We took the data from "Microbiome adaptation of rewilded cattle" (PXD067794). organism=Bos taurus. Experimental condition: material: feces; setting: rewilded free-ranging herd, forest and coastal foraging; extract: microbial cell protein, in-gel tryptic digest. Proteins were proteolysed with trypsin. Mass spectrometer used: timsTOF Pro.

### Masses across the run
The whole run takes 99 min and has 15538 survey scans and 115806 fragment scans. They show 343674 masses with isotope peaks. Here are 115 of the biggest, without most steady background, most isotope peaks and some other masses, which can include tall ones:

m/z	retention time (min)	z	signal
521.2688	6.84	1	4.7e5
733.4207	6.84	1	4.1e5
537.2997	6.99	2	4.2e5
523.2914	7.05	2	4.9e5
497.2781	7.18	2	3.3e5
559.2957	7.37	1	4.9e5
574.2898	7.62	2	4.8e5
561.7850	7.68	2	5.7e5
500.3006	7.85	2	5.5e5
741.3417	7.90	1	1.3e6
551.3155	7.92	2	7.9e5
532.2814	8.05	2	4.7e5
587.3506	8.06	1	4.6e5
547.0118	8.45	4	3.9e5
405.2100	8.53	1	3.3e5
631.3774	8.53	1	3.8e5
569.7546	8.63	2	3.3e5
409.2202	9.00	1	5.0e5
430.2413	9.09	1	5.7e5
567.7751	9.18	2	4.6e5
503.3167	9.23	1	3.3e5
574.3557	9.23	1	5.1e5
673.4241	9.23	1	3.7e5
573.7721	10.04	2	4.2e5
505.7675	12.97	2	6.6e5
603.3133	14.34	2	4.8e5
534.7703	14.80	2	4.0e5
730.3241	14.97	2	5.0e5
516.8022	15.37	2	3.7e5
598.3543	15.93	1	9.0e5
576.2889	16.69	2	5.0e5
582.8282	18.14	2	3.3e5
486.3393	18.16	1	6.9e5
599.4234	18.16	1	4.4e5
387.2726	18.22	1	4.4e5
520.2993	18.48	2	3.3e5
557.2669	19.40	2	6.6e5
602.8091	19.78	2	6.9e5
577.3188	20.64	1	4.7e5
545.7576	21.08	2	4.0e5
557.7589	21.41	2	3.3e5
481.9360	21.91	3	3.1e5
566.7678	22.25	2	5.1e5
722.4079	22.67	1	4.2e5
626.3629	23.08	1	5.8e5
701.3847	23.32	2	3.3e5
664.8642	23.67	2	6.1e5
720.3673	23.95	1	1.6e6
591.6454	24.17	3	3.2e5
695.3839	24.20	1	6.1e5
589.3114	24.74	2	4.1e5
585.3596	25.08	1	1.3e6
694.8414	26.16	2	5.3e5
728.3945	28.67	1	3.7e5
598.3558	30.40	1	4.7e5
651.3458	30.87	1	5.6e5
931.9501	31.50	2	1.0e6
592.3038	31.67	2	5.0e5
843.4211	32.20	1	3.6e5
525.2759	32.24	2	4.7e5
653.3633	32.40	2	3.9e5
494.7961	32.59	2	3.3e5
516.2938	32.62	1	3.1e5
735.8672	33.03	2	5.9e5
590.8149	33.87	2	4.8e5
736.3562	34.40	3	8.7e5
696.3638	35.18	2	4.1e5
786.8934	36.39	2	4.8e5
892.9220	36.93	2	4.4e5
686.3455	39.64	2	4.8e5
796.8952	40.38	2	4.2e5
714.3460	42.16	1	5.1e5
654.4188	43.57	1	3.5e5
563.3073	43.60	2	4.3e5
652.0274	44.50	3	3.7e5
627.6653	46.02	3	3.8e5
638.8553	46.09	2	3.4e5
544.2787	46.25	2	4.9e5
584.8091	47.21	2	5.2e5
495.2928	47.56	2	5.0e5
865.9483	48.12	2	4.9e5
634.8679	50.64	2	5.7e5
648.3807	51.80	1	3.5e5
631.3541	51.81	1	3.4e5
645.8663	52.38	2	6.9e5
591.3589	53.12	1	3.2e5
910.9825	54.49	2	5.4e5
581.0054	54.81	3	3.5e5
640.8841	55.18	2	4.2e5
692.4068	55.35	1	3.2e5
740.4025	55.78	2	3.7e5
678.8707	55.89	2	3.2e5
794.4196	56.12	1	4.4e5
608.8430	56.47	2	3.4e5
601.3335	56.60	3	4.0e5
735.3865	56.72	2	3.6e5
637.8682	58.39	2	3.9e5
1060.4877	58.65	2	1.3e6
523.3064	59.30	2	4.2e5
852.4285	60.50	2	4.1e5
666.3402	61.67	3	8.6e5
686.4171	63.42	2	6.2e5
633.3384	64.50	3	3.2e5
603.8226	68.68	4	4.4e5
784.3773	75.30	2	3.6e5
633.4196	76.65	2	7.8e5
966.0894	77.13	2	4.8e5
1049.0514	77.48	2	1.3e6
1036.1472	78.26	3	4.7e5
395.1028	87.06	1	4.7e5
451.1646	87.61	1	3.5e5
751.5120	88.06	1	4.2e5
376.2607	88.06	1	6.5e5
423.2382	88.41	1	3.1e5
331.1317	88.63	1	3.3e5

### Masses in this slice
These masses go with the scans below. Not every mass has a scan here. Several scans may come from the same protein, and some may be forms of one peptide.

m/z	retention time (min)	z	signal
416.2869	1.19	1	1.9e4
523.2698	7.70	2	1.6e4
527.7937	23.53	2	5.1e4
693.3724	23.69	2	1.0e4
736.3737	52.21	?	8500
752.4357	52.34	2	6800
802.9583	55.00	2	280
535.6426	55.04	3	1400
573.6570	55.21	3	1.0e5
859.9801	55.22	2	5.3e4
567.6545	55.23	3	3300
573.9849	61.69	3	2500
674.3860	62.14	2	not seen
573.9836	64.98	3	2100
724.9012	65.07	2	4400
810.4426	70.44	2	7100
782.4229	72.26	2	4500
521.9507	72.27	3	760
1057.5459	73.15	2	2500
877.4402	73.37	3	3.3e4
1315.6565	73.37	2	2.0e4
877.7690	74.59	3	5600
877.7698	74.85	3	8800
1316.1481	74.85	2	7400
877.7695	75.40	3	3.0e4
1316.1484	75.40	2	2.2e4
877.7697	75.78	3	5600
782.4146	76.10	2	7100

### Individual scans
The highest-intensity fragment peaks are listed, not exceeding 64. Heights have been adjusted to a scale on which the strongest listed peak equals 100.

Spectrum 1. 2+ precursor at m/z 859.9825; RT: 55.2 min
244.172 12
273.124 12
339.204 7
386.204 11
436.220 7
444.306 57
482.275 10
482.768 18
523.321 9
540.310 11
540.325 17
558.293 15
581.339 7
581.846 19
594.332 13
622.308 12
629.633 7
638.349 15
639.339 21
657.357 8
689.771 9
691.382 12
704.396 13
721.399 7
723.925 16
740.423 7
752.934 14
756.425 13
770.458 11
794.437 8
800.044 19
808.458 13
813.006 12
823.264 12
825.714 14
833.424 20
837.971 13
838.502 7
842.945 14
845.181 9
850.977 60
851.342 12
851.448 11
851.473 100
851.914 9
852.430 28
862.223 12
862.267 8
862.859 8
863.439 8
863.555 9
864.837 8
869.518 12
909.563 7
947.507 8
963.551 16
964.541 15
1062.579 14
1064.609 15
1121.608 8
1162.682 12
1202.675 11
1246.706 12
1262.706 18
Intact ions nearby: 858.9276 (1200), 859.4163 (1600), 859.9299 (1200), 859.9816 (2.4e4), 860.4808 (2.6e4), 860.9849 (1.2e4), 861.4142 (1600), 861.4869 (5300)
What each peak is: y3 = 444.306; y8 = 963.551; y8^2 = 482.275; y10^2 = 581.339; y11 = 1262.706; y13^2 = 723.925; b3 = 273.124; b4 = 386.204; b6 = 558.293; b7 = 657.357; b8 = 756.425; b9 = 869.518; y5-18 = 704.396; y7-17 = 833.424; y15-17^2 = 794.437; b7-18 = 639.339; prec-18^2 = 850.977; prec-17^2 = 851.473
Rank 1: NTGIATVVLGAYDLRR (confident)
Source protein: Azurocidin (AZU1, A0AAA9RU90)

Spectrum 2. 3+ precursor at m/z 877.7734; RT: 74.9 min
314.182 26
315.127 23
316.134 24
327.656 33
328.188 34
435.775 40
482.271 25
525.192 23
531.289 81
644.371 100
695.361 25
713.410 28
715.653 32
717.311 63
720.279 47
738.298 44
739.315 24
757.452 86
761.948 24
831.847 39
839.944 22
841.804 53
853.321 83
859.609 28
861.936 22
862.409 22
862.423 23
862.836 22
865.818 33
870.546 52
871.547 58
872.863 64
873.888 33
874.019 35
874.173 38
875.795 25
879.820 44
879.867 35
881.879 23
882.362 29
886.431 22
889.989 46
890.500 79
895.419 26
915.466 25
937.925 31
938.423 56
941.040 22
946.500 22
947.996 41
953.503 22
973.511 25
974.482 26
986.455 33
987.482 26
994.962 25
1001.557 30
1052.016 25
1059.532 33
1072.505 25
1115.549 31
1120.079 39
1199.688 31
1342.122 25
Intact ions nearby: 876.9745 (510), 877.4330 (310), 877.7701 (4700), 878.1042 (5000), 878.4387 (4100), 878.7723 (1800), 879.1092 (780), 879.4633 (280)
What each peak is: y4 = 531.289; y5 = 644.371; y6 = 757.452; y7 = 870.546; y7^2 = 435.775; y12^2 = 713.410; y15^2 = 889.989; b7 = 738.298; b8 = 853.321; y5-17^2 = 314.182; b7-18 = 720.279; int DVL = 328.188; y7 13C = 871.547
Rank 1: SVSEN[Deamidated]GYDPQQNLNDVLLLQLDR (fairly confident)
Source protein: Azurocidin (AZU1, A0AAA9RU90)

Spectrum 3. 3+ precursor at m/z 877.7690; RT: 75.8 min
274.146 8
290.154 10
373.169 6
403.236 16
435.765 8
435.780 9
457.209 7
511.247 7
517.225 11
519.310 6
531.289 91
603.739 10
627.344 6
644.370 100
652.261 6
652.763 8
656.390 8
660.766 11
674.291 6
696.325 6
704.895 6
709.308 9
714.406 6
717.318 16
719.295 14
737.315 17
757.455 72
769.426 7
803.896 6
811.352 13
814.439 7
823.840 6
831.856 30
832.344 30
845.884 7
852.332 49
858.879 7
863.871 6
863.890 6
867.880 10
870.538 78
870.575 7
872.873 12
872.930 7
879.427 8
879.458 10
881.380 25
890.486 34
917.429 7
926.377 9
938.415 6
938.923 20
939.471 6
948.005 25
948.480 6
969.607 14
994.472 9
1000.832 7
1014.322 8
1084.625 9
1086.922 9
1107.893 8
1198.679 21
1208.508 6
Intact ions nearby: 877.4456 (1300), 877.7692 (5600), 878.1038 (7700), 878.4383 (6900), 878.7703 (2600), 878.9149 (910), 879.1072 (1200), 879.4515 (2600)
What each peak is: y3 = 403.236; y4 = 531.289; y5 = 644.370; y6 = 757.455; y7 = 870.538; y7^2 = 435.780; y8 = 969.607; y9 = 1084.625; y10 = 1198.679; y11^2 = 656.390; y15^2 = 890.486; y16^2 = 948.005; b5 = 517.225; b7 = 737.315; b8 = 852.332; y5-17 = 627.344; y12-17^2 = 704.895; y13-17^2 = 769.426; y16-17^2 = 939.471; b7-18 = 719.295
Rank 1: SVSENGYDPQQ[Deamidated]NLNDVLLLQLDR (tentative); or SVSENGYDPQ[Deamidated]QNLNDVLLLQLDR (doubtful); or SVSENGYDPQQN[Deamidated]LNDVLLLQLDR (doubtful)
The fragments leave the site open.
Source protein: Azurocidin (AZU1, A0AAA9RU90)

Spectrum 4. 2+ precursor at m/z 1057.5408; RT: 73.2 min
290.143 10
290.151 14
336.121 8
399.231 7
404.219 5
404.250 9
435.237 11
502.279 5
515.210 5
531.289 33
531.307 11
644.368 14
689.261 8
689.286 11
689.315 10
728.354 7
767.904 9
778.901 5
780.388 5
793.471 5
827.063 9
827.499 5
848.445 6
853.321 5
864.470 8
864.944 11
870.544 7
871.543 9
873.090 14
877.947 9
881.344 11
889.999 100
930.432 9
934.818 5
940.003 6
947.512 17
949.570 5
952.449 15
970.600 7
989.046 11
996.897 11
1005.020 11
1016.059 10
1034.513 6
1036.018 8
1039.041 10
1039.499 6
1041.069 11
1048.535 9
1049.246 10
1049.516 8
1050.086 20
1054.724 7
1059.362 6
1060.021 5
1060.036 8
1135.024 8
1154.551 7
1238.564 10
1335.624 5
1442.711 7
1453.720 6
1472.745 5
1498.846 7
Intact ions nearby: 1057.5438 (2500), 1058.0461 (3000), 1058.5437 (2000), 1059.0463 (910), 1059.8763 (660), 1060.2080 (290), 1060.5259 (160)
Compared with scan 2, this peptide measures about 517.23 Da lighter. The peaks in common include scan 2's y4, y5, y7 and y15^2.
What each peak is: y2 = 290.143; y4 = 531.289; y5 = 644.368; y7 = 870.544; y15^2 = 889.999; y16^2 = 947.512; b3 = 336.121; b6 = 689.286; b13-17 = 1453.720; prec-18^2 = 1048.535
Rank 1: GYDPQQNLNDVLLLQLDR (leaning)
Source protein: Azurocidin (AZU1, A0AAA9RU90), if the peptide is right

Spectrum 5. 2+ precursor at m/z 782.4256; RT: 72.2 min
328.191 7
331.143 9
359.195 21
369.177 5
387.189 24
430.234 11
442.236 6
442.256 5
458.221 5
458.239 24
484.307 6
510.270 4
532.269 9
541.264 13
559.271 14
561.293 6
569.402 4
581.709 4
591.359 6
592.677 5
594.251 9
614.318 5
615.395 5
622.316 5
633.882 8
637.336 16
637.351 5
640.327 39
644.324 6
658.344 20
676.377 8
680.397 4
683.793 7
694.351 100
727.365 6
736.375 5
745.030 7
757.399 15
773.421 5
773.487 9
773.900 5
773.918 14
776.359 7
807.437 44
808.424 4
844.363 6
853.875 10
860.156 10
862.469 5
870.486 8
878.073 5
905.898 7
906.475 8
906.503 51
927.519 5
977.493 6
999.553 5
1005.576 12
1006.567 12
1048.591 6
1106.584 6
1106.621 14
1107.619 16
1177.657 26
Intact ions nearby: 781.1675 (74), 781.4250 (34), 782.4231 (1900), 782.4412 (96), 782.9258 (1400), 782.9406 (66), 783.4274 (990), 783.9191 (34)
What each peak is: y5 = 637.336; y6 = 694.351; y7 = 807.437; y8 = 906.503; y9 = 1005.576; y10 = 1106.621; y11 = 1177.657; b4 = 387.189; b5 = 458.221; b6 = 559.271; b7 = 658.344; b8 = 757.399; b9 = 870.486; b10 = 927.519; y12-17^2 = 637.351; b4-18 = 369.177; b6-18 = 541.264; b7-18 = 640.327; a4 = 359.195; prec-18^2 = 773.421; prec-17^2 = 773.918; y10 13C = 1107.619
Rank 1: N[Deamidated]TGIATVVLGAYDLR (confident)
Source protein: Azurocidin (AZU1, A0AAA9RU90)

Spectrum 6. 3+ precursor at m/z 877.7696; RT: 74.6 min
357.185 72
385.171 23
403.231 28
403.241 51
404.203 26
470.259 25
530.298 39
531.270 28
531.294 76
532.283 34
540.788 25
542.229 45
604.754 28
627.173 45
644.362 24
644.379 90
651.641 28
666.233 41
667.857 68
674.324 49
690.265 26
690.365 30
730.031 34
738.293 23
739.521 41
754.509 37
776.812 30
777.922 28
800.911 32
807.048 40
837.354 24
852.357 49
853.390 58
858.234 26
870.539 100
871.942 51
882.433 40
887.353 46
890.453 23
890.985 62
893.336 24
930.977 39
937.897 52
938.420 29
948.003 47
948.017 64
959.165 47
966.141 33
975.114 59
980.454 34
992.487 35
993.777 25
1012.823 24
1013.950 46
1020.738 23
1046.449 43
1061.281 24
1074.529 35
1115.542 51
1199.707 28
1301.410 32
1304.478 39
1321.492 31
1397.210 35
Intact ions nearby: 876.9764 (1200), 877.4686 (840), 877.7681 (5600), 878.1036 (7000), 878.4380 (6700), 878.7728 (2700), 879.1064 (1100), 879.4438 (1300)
What each peak is: y3 = 403.231; y4 = 531.294; y5 = 644.379; y7 = 870.539; b7 = 738.293; b4-18 = 385.171
Rank 1: SVSEN[Deamidated]GYDPQQNLNDVLLLQLDR (doubtful); or SVSENGYDPQQN[Deamidated]LNDVLLLQLDR (doubtful); or SVSENGYDPQQ[Deamidated]NLNDVLLLQLDR (doubtful); or SVSENGYDPQQNLN[Deamidated]DVLLLQLDR (doubtful)
The fragments leave the site open.
Source protein: Azurocidin (AZU1, A0AAA9RU90), if the peptide is right

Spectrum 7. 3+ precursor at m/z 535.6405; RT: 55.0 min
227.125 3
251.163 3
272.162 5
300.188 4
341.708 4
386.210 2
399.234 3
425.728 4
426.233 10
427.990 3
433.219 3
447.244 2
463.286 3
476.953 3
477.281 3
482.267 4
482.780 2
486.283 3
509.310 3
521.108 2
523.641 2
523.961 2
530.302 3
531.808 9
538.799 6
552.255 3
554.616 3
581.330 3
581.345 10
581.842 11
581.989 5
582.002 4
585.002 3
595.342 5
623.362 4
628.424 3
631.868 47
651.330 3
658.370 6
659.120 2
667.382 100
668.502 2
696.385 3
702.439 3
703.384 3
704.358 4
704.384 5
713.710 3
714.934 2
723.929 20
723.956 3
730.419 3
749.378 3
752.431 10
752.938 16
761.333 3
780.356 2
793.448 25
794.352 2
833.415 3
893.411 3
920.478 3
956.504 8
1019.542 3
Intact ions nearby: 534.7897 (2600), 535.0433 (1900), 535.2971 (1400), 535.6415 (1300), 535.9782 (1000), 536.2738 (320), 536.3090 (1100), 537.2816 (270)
Relative to scan 1, this peptide measures about 114.05 Da lighter. Shared peaks include that scan's y8^2, y10^2 and y13^2.
What each peak is: y7^2 = 425.728; y8^2 = 482.267; y9^2 = 531.808; y10^2 = 581.345; y11^2 = 631.868; y12^2 = 667.382; y13^2 = 723.929; y14^2 = 752.431; b3 = 272.162; y5-18 = 704.384; y7-17 = 833.415; y11-17^2 = 623.362; y12-18^2 = 658.370; b5-18 = 426.233; y10^2 13C = 581.842; y14^2 13C = 752.938
Rank 1: TGIATVVLGAYDLRR (confident)
Source protein: Azurocidin (AZU1, A0AAA9RU90)

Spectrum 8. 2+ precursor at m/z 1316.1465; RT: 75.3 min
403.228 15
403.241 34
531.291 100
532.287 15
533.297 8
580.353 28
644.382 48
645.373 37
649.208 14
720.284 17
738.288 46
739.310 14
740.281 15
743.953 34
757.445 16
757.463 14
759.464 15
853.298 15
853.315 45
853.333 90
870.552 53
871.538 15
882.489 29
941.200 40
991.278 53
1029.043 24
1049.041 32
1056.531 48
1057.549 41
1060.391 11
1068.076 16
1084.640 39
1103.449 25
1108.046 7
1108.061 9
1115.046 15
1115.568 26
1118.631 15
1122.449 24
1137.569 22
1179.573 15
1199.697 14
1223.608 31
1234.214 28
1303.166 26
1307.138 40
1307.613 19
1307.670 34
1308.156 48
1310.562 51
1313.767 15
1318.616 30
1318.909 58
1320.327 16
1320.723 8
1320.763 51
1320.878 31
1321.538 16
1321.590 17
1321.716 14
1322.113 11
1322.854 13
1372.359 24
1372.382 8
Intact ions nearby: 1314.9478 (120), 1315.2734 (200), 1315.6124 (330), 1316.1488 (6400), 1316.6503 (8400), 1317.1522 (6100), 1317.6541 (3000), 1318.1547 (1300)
The same neutral mass as scan 2, in a different charge state and at about the same time. The peaks in common include scan 2's b7, b8, y4, y5, y6 and y7.
What each peak is: y3 = 403.228; y4 = 531.291; y5 = 644.382; y6 = 757.463; y7 = 870.552; y9 = 1084.640; y17^2 = 1029.043; y18^2 = 1057.549; y19^2 = 1115.046; y20^2 = 1179.573; b7 = 738.288; b8 = 853.315; y18-17^2 = 1049.041; b7-18 = 720.284; prec-18^2 = 1307.138; prec-17^2 = 1307.613
Rank 1: SVSEN[Deamidated]GYDPQQNLNDVLLLQLDR (fairly confident)
Source protein: Azurocidin (AZU1, A0AAA9RU90)

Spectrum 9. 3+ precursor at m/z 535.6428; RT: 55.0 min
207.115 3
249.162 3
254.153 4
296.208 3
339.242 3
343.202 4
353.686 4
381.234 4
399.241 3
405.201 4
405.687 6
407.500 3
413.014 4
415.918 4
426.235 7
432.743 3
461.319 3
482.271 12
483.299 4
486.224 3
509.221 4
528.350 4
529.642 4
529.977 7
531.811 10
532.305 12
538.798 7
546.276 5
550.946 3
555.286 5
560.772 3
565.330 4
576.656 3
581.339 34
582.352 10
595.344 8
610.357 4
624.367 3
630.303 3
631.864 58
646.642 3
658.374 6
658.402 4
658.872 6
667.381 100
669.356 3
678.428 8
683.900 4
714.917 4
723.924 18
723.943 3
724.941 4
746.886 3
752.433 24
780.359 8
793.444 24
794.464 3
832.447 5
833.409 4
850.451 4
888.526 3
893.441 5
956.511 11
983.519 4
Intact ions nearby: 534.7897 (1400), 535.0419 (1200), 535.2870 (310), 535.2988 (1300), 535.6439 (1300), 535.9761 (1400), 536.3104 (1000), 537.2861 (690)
The same precursor as scan 7 and at about the same time. The peaks in common include scan 7's y8^2, y9^2, y10^2, y11^2, y12^2, y13^2 and y14^2.
What each peak is: y7 = 850.451; y8^2 = 482.271; y9^2 = 531.811; y10^2 = 581.339; y11^2 = 631.864; y12^2 = 667.381; y13^2 = 723.924; y14^2 = 752.433; y7-18 = 832.447; y12-18^2 = 658.374; y12-17^2 = 658.872; y13-18^2 = 714.917; b3-18 = 254.153; b5-18 = 426.235; b7-18 = 624.367; prec-18^3 = 529.642
Rank 1: TGIATVVLGAYDLRR (confident)
Source protein: Azurocidin (AZU1, A0AAA9RU90)

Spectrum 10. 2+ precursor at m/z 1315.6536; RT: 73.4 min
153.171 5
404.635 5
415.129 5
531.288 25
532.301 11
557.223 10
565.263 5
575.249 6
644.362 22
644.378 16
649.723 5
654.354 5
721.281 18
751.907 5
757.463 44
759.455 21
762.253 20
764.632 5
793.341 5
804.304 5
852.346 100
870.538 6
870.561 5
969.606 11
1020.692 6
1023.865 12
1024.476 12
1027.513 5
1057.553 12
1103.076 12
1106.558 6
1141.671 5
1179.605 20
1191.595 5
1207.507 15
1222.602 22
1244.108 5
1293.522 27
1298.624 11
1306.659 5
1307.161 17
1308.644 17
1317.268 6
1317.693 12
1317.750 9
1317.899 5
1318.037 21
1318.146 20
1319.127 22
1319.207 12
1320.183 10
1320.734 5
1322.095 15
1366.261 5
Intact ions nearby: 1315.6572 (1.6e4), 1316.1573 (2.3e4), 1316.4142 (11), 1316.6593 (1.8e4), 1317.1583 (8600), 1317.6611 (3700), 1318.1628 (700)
Against scan 8, this peptide measures about 0.99 Da lighter. Recurring here: that scan's y4, y5, y6, y7 and y18^2. Shifted by that mass: that scan's b8 to 852.346.
What each peak is: y4 = 531.288; y5 = 644.378; y6 = 757.463; y7 = 870.538; y8 = 969.606; y18^2 = 1057.553; y21^2 = 1222.602; b8 = 852.346; b6-17 = 557.223; prec-18^2 = 1306.659; prec-17^2 = 1307.161
Rank 1: SVSENGYDPQQNLNDVLLLQLDR (fairly confident)
Source protein: Azurocidin (AZU1, A0AAA9RU90)

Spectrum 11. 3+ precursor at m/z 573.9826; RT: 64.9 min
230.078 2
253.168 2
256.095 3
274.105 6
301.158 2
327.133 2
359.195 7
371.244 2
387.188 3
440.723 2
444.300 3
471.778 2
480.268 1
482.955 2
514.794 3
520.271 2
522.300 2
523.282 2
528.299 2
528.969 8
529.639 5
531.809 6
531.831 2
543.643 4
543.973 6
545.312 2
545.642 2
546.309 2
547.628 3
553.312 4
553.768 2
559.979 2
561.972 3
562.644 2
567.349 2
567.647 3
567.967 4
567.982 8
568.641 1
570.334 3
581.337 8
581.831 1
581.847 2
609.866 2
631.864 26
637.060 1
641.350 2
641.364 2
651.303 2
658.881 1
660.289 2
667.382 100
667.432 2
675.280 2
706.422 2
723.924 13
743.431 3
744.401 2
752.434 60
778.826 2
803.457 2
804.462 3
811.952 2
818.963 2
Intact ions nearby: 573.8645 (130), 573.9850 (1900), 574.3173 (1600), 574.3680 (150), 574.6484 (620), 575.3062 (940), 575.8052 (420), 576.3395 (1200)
Compared with scan 1, the neutral mass is about 0.98 Da heavier. The peaks in common include scan 1's y3, y10^2 and y13^2. Shifted by that mass: scan 1's b3 to 274.105, b4 to 387.188.
What each peak is: y3 = 444.300; y9^2 = 531.809; y10^2 = 581.337; y11^2 = 631.864; y12^2 = 667.382; y13^2 = 723.924; y13^3 = 482.955; y14^2 = 752.434; b3 = 274.105; b4 = 387.188; y14-18^2 = 743.431; b3-18 = 256.095; a4 = 359.195; prec-18^3 = 567.982
Rank 1: N[Deamidated]TGIATVVLGAYDLRR (fairly confident)
Source protein: Azurocidin (AZU1, A0AAA9RU90)

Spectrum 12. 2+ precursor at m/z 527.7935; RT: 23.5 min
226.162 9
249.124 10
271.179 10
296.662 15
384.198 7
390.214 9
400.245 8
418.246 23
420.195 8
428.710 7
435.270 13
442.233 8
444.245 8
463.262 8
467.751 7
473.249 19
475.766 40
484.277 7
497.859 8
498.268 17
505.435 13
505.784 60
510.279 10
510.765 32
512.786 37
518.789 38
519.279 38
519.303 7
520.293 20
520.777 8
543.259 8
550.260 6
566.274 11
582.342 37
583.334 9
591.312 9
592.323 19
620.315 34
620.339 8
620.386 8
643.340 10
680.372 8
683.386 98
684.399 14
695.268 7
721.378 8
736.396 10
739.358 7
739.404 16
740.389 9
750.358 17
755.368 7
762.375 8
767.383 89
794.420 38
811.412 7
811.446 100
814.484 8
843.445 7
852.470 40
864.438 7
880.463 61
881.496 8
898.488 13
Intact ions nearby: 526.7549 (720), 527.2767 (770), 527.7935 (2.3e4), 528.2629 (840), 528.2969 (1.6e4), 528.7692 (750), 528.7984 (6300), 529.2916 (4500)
What each peak is: y3 = 435.270; y4 = 582.342; y5 = 683.386; y6 = 811.446; y7^2 = 484.277; b4 = 473.249; b5 = 620.315; b6 = 767.383; b6^2 = 384.198; b7 = 880.463; y2-17 = 271.179; y3-17 = 418.246; y6-17 = 794.420; y7-17^2 = 475.766; b6-17 = 750.358; a5 = 592.323; a7 = 852.470; prec-18^2 = 518.789; prec-17^2 = 519.279; int TF = 249.124
Rank 1: SRQTFFIR (confident)
Source protein: Azurocidin (AZU1, A0AAA9RU90)

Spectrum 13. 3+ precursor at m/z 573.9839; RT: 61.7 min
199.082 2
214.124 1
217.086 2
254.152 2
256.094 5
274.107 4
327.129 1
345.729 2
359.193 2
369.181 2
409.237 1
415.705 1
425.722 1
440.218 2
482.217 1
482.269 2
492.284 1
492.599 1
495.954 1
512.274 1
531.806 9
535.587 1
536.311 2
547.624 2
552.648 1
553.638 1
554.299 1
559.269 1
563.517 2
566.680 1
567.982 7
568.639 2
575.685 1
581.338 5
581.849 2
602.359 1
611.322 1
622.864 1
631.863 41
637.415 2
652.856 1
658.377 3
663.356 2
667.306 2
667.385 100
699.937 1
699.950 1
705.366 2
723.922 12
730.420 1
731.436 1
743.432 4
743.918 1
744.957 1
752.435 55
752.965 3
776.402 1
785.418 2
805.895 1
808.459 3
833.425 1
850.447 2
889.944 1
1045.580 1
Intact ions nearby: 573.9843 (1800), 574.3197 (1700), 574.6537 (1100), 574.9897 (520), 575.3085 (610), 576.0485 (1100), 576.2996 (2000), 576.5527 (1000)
The same precursor as scan 11, but 3 min earlier. The peaks in common include scan 11's b3, y9^2, y10^2, y11^2, y12^2, y13^2 and y14^2.
What each peak is: y7 = 850.447; y7^2 = 425.722; y8^2 = 482.269; y9^2 = 531.806; y10^2 = 581.338; y11^2 = 631.863; y12^2 = 667.385; y13^2 = 723.922; y14^2 = 752.435; b2 = 217.086; b3 = 274.107; b6 = 559.269; y5-17 = 705.366; y6-17 = 776.402; y7-17 = 833.425; y9-17 = 1045.580; y11-18^2 = 622.864; y12-18^2 = 658.377; y14-18^2 = 743.432; y14-17^2 = 743.918; b3-18 = 256.094; b4-18 = 369.181; b5-18 = 440.218; prec-18^3 = 567.982
Rank 1: N[Deamidated]TGIATVVLGAYDLRR (confident)
Source protein: Azurocidin (AZU1, A0AAA9RU90)

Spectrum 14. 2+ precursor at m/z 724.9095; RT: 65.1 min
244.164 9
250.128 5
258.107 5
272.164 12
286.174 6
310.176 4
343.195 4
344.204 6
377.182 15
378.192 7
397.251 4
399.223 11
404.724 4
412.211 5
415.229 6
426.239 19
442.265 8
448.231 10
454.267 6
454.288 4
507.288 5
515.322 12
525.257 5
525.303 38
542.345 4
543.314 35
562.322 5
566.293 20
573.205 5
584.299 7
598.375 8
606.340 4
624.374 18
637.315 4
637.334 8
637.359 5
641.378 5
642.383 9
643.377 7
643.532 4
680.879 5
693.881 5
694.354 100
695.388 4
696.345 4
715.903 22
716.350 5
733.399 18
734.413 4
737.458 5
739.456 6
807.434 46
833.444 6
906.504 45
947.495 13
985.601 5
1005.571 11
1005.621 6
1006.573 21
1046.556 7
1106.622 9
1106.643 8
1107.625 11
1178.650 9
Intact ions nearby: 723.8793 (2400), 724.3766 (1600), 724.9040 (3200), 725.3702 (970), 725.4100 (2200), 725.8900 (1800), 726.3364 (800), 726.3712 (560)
Against scan 5, the neutral mass is about 115.03 Da lighter. The peaks in common include that scan's y5, y6, y7, y8, y9 and y10. Moved by the same mass: that scan's b4 to 272.164 (b3 here), b5 to 343.195 (b4 here), b7 to 543.314 (b6 here).
What each peak is: y4 = 566.293; y5 = 637.334; y6 = 694.354; y7 = 807.434; y8 = 906.504; y9 = 1005.571; y10 = 1106.622; b3 = 272.164; b4 = 343.195; b6 = 543.314; b7 = 642.383; y12-17^2 = 637.359; b5-18 = 426.239; b6-18 = 525.303; b7-18 = 624.374; b8-18 = 737.458; a3 = 244.164; a6 = 515.322; prec-18^2 = 715.903; int IAT = 286.174; y10 13C = 1107.625
Rank 1: TGIATVVLGAYDLR (confident)
Source protein: Azurocidin (AZU1, A0AAA9RU90)

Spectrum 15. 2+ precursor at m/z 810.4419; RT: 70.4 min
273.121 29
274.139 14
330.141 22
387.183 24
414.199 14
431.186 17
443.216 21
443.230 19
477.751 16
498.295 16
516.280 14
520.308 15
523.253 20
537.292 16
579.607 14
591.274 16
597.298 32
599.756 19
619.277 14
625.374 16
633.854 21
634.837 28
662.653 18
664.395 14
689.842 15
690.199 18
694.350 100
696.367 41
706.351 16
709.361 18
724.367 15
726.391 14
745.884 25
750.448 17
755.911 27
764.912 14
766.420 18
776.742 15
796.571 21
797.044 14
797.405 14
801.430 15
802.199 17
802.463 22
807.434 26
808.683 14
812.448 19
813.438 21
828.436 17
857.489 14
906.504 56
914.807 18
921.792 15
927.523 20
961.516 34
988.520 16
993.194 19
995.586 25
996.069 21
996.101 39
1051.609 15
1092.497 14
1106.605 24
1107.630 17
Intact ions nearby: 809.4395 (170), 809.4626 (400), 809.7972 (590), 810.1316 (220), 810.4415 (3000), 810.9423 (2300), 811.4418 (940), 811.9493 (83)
Compared with scan 5, this peptide measures about 56.03 Da heavier. Shared peaks include scan 5's y6, y7, y8 and y10. Moved by the same mass: that scan's b4 to 443.230, b8 to 813.438.
What each peak is: y6 = 694.350; y7 = 807.434; y8 = 906.504; y10 = 1106.605; b2 = 273.121; b3 = 330.141; b4 = 443.230; b8 = 813.438; b6-18 = 597.298; b7-18 = 696.367; prec-18^2 = 801.430
Rank 1: [Carbamidomethyl]-NTGIATVVLGAYDLR (leaning)
Source protein: Azurocidin (AZU1, A0AAA9RU90), if the peptide is right

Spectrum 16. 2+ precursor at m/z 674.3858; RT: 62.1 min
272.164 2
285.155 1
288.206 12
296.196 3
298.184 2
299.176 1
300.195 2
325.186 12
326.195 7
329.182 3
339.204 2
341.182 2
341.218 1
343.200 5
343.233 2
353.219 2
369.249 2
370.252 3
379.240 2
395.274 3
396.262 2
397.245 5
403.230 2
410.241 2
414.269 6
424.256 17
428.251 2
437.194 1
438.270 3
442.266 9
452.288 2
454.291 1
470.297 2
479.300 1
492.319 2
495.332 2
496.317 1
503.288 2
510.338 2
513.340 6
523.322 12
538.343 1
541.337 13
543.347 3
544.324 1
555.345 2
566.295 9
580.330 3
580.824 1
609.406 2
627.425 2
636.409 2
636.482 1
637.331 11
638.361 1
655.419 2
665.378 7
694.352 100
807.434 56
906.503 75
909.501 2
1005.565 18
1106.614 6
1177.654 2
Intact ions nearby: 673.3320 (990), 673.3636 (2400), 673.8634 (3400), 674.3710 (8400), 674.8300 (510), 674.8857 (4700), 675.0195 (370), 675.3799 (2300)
Compared with scan 14, the neutral mass is about 101.05 Da lighter. The peaks in common include that scan's y4, y5, y6, y7, y8, y9 and y10. Shifted by that mass: that scan's b6 to 442.266 (b5 here), b7 to 541.337 (b6 here).
What each peak is: y2 = 288.206; y3 = 403.230; y4 = 566.295; y5 = 637.331; y6 = 694.352; y7 = 807.434; y8 = 906.503; y9 = 1005.565; y9^2 = 503.288; y10 = 1106.614; y11 = 1177.654; b4 = 343.200; b5 = 442.266; b6 = 541.337; y11-18^2 = 580.330; y11-17^2 = 580.824; b4-18 = 325.186; b5-18 = 424.256; b6-18 = 523.322; b7-18 = 636.409; a5 = 414.269; a6 = 513.340; prec-18^2 = 665.378; int VLGA = 341.218; int VVLG = 369.249
Rank 1: GIATVVLGAYDLR (confident)
Source protein: Azurocidin (AZU1, A0AAA9RU90)

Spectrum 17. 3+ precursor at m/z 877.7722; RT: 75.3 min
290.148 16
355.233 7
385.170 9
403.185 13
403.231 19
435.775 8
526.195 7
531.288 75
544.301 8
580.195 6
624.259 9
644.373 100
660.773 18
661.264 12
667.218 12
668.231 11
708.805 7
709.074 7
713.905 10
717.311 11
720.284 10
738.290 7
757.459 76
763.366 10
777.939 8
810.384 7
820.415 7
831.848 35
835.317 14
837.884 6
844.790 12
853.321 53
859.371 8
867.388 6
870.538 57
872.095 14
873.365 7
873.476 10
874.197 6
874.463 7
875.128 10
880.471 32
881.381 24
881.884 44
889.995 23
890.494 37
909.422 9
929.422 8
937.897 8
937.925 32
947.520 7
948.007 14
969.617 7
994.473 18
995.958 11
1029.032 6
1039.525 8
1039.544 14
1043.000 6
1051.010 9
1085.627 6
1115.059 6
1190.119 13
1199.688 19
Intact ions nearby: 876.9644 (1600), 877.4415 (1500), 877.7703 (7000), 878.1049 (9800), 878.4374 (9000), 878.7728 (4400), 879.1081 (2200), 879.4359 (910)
Same precursor as scan 2 and at about the same time. The peaks in common include that scan's b7, b8, y4, y5, y6, y7, y7^2 and y15^2.
What each peak is: y2 = 290.148; y3 = 403.231; y4 = 531.288; y5 = 644.373; y6 = 757.459; y7 = 870.538; y7^2 = 435.775; y8 = 969.617; y15^2 = 889.995; y16^2 = 947.520; y17^2 = 1029.032; y19^2 = 1115.059; b4 = 403.185; b7 = 738.290; b8 = 853.321; b4-18 = 385.170; b7-18 = 720.284; b8-18 = 835.317; prec-17^3 = 872.095; int LLQ = 355.233; y15^2 13C = 890.494
Rank 1: SVSEN[Deamidated]GYDPQQNLNDVLLLQLDR (fairly confident)
Source protein: Azurocidin (AZU1, A0AAA9RU90)

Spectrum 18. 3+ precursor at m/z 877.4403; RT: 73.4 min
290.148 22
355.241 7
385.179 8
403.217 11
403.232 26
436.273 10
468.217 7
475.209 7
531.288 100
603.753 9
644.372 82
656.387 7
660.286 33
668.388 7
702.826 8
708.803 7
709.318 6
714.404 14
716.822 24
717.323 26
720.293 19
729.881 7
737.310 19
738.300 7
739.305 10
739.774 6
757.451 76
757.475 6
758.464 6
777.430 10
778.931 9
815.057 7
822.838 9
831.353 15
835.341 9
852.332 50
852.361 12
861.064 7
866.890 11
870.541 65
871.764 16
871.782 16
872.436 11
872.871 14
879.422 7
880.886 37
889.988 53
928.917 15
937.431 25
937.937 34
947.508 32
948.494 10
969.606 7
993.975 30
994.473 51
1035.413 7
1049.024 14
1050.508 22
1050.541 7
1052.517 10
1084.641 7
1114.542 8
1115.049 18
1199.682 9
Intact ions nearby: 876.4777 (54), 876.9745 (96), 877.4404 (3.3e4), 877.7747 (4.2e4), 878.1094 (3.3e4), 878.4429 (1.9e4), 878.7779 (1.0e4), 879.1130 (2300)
Same neutral mass as scan 10, at another charge and at about the same time. The peaks in common include that scan's b8, y4, y5, y6, y7 and y8.
What each peak is: y2 = 290.148; y3 = 403.232; y4 = 531.288; y5 = 644.372; y6 = 757.451; y7 = 870.541; y8 = 969.606; y9 = 1084.641; y11^2 = 656.387; y13^2 = 777.430; y15^2 = 889.988; y16^2 = 947.508; b7 = 737.310; b8 = 852.332; y18-17^2 = 1049.024; b4-18 = 385.179; b7-17 = 720.293; a7 = 709.318; prec-17^3 = 871.764; int PQQN = 468.217
Rank 1: SVSENGYDPQQNLNDVLLLQLDR (confident)
Source protein: Azurocidin (AZU1, A0AAA9RU90)

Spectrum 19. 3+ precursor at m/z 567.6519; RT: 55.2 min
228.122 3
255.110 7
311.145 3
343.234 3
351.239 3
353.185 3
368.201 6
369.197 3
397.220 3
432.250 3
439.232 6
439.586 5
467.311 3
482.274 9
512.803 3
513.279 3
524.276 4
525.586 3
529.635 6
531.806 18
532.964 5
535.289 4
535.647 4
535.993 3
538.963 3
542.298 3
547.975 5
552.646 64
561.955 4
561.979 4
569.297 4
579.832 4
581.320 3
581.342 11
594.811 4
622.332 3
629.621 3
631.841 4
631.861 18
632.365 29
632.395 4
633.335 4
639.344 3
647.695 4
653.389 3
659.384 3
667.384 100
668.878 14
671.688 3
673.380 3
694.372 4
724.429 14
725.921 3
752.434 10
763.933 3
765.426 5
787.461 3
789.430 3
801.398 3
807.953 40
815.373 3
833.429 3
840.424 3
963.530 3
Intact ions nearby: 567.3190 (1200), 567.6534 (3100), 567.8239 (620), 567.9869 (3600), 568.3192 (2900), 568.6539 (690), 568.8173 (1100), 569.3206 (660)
Compared with scan 1, this peptide measures about 18.02 Da lighter. Shared peaks include that scan's y8, y8^2 and y10^2. Moved by the same mass: that scan's b3 to 255.110, b7 to 639.344.
What each peak is: y6^2 = 397.220; y8 = 963.530; y8^2 = 482.274; y9^2 = 531.806; y10^2 = 581.342; y11^2 = 631.861; y12^2 = 667.384; y14^2 = 752.434; y15^3 = 529.635; b3 = 255.110; b5 = 439.232; b7 = 639.344; b15^2 = 763.933; y4-17 = 542.298; y5-17^2 = 353.185; y7-17 = 833.429; b7-17 = 622.332; prec-17^3 = 561.979
Rank 1: NT[Dehydrated]GIATVVLGAYDLRR (fairly confident)
Source protein: Azurocidin (AZU1, A0AAA9RU90)

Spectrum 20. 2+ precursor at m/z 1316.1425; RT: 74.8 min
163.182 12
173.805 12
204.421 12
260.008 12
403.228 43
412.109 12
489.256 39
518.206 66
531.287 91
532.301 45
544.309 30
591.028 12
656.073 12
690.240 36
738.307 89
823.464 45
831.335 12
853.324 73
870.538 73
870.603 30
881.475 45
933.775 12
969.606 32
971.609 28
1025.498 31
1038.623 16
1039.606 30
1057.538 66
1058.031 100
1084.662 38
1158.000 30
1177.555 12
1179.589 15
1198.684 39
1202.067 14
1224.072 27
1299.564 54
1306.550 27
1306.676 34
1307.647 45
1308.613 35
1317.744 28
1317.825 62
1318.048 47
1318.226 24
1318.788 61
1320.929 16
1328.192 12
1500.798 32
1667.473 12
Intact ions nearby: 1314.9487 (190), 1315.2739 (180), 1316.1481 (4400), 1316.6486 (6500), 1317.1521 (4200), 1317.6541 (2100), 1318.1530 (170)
Same precursor as scan 8. The peaks in common include that scan's b8, y3, y4, y7, y18^2 and y20^2.
What each peak is: y3 = 403.228; y4 = 531.287; y7 = 870.538; y8 = 969.606; y10 = 1198.684; y18^2 = 1057.538; y20^2 = 1179.589; b5 = 518.206; b7 = 738.307; b8 = 853.324; y15-17^2 = 881.475; prec-17^2 = 1307.647; y18^2 13C = 1058.031
Rank 1: SVSEN[Deamidated]GYDPQQNLNDVLLLQLDR (leaning)
Source protein: Azurocidin (AZU1, A0AAA9RU90), if the peptide is right

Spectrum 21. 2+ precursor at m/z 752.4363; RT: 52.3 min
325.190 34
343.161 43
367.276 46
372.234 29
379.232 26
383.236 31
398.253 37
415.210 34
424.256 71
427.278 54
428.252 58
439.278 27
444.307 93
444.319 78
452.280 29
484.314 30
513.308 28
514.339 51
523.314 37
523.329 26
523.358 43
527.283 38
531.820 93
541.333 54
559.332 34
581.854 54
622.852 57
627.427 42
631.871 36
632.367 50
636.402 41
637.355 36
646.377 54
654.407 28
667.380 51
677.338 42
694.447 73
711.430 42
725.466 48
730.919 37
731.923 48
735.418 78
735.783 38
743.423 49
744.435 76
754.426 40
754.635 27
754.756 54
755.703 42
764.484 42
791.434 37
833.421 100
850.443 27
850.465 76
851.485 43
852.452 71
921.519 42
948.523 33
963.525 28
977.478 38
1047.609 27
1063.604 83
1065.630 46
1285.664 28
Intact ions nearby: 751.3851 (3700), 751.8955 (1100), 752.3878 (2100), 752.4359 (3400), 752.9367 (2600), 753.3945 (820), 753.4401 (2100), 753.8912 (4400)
Relative to scan 9, the neutral mass is about 101.05 Da lighter. Recurring here: that scan's y7, y11^2 and y12^2.
What each peak is: y3 = 444.307; y4 = 559.332; y7 = 850.443; y8 = 963.525; y11^2 = 631.871; y12^2 = 667.380; b6 = 541.333; b7 = 654.407; b8 = 711.430; y3-17 = 427.278; y7-17 = 833.421; y11-18^2 = 622.852; b4-18 = 325.190; b5-18 = 424.256; b6-18 = 523.329; b7-18 = 636.402; prec-18^2 = 743.423; y11^2 13C = 632.367
Rank 1: GIATVVLGAYDLRR (confident)
Source protein: Azurocidin (AZU1, A0AAA9RU90)

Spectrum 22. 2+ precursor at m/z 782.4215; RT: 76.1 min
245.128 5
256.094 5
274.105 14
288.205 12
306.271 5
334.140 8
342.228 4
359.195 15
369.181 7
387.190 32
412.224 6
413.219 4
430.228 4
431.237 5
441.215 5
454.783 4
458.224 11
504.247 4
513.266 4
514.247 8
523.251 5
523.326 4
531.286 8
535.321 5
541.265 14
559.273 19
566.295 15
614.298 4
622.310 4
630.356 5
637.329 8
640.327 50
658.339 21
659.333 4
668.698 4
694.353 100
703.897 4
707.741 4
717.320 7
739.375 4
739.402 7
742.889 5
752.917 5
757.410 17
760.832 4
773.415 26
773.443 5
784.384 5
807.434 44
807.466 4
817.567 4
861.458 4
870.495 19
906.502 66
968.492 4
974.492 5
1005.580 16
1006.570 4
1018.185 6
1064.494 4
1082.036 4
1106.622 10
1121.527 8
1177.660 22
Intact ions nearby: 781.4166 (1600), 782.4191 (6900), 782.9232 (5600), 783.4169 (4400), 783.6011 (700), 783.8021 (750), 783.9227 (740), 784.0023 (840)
Same precursor as scan 5, but 4 min later. Shared peaks include scan 5's b9, y5, y6, y7, y8, y9, y10 and y11.
What each peak is: y2 = 288.205; y4 = 566.295; y5 = 637.329; y6 = 694.353; y7 = 807.434; y8 = 906.502; y9 = 1005.580; y10 = 1106.622; y11 = 1177.660; b3 = 274.105; b4 = 387.190; b5 = 458.224; b6 = 559.273; b7 = 658.339; b8 = 757.410; b9 = 870.495; b3-18 = 256.094; b4-18 = 369.181; b6-18 = 541.265; b7-18 = 640.327; b8-18 = 739.402; a4 = 359.195; a5 = 430.228; prec-18^2 = 773.415
Rank 1: N[Deamidated]TGIATVVLGAYDLR (confident)
Source protein: Azurocidin (AZU1, A0AAA9RU90)

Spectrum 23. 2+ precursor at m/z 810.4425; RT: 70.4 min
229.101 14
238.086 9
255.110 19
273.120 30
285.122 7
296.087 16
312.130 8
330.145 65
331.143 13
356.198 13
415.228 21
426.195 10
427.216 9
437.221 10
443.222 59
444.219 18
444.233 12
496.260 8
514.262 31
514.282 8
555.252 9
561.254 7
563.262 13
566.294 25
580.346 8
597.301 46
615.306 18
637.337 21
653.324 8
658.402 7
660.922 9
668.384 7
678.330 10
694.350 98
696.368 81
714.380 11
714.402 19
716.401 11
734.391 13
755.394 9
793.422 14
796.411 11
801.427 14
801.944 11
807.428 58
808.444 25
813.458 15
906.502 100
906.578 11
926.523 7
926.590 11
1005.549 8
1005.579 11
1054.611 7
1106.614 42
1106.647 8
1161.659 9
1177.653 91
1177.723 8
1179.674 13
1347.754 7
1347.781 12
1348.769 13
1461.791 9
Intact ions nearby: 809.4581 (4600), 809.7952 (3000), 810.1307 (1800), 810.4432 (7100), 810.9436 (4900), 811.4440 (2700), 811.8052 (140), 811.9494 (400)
Compared with scan 5, this peptide measures about 56.03 Da heavier. The peaks in common include scan 5's y5, y6, y7, y8, y9, y10 and y11. Moved by the same mass: scan 5's b4 to 443.222, b5 to 514.262, b6 to 615.306, b7 to 714.380, b9 to 926.523.
What each peak is: y4 = 566.294; y5 = 637.337; y6 = 694.350; y7 = 807.428; y8 = 906.502; y9 = 1005.579; y10 = 1106.614; y11 = 1177.653; y13 = 1347.754; b2 = 273.120; b3 = 330.145; b4 = 443.222; b5 = 514.262; b6 = 615.306; b7 = 714.380; b8 = 813.458; b9 = 926.523; y14-17^2 = 716.401; b2-18 = 255.110; b3-18 = 312.130; b4-17 = 426.195; b5-18 = 496.260; b6-18 = 597.301; b7-18 = 696.368; b8-17 = 796.411; a4 = 415.228; prec-18^2 = 801.427
Rank 1: [Carbamidomethyl]-NTGIATVVLGAYDLR (leaning)
Source protein: Azurocidin (AZU1, A0AAA9RU90), if the peptide is right

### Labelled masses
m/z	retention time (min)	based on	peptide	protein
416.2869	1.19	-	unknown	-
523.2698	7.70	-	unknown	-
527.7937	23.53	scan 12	SRQTFFIR	AZU1
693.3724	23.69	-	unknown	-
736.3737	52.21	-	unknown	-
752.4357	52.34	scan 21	GIATVVLGAYDLRR	AZU1
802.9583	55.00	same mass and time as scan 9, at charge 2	TGIATVVLGAYDLRR	AZU1
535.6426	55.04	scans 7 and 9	TGIATVVLGAYDLRR	AZU1
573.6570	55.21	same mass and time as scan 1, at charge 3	NTGIATVVLGAYDLRR	AZU1
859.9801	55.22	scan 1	NTGIATVVLGAYDLRR	AZU1
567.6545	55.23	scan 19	NT[Dehydrated]GIATVVLGAYDLRR	AZU1
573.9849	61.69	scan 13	N[Deamidated]TGIATVVLGAYDLRR	AZU1
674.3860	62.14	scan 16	GIATVVLGAYDLR	AZU1
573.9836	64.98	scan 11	N[Deamidated]TGIATVVLGAYDLRR	AZU1
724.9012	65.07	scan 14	TGIATVVLGAYDLR	AZU1
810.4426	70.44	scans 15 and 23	[Carbamidomethyl]-NTGIATVVLGAYDLR (uncertain)	AZU1, if the peptide is right
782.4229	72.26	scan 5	N[Deamidated]TGIATVVLGAYDLR	AZU1
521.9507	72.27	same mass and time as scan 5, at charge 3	N[Deamidated]TGIATVVLGAYDLR	AZU1
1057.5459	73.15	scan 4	GYDPQQNLNDVLLLQLDR (uncertain)	AZU1, if the peptide is right
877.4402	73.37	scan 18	SVSENGYDPQQNLNDVLLLQLDR	AZU1
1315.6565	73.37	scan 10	SVSENGYDPQQNLNDVLLLQLDR	AZU1
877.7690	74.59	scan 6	SVSEN[Deamidated]GYDPQQNLNDVLLLQLDR (only a guess)	AZU1, if the peptide is right
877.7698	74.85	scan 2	SVSEN[Deamidated]GYDPQQNLNDVLLLQLDR	AZU1
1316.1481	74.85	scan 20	SVSEN[Deamidated]GYDPQQNLNDVLLLQLDR (uncertain)	AZU1, if the peptide is right
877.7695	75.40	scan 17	SVSEN[Deamidated]GYDPQQNLNDVLLLQLDR	AZU1
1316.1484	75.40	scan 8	SVSEN[Deamidated]GYDPQQNLNDVLLLQLDR	AZU1
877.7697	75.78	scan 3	SVSENGYDPQQ[Deamidated]NLNDVLLLQLDR (site uncertain)	AZU1
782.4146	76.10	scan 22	N[Deamidated]TGIATVVLGAYDLR	AZU1

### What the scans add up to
- Scans 1, 2, 3, 5, 7, 8, 9, 10, 11, 12, 13, 14, 16, 17, 18, 19, 21 and 22: 8 peptides of Azurocidin (AZU1, A0AAA9RU90). These scans cover residues 279-294 and 298-328 of its 452 residues. Scans 4, 6, 15, 20 and 23 may belong here too.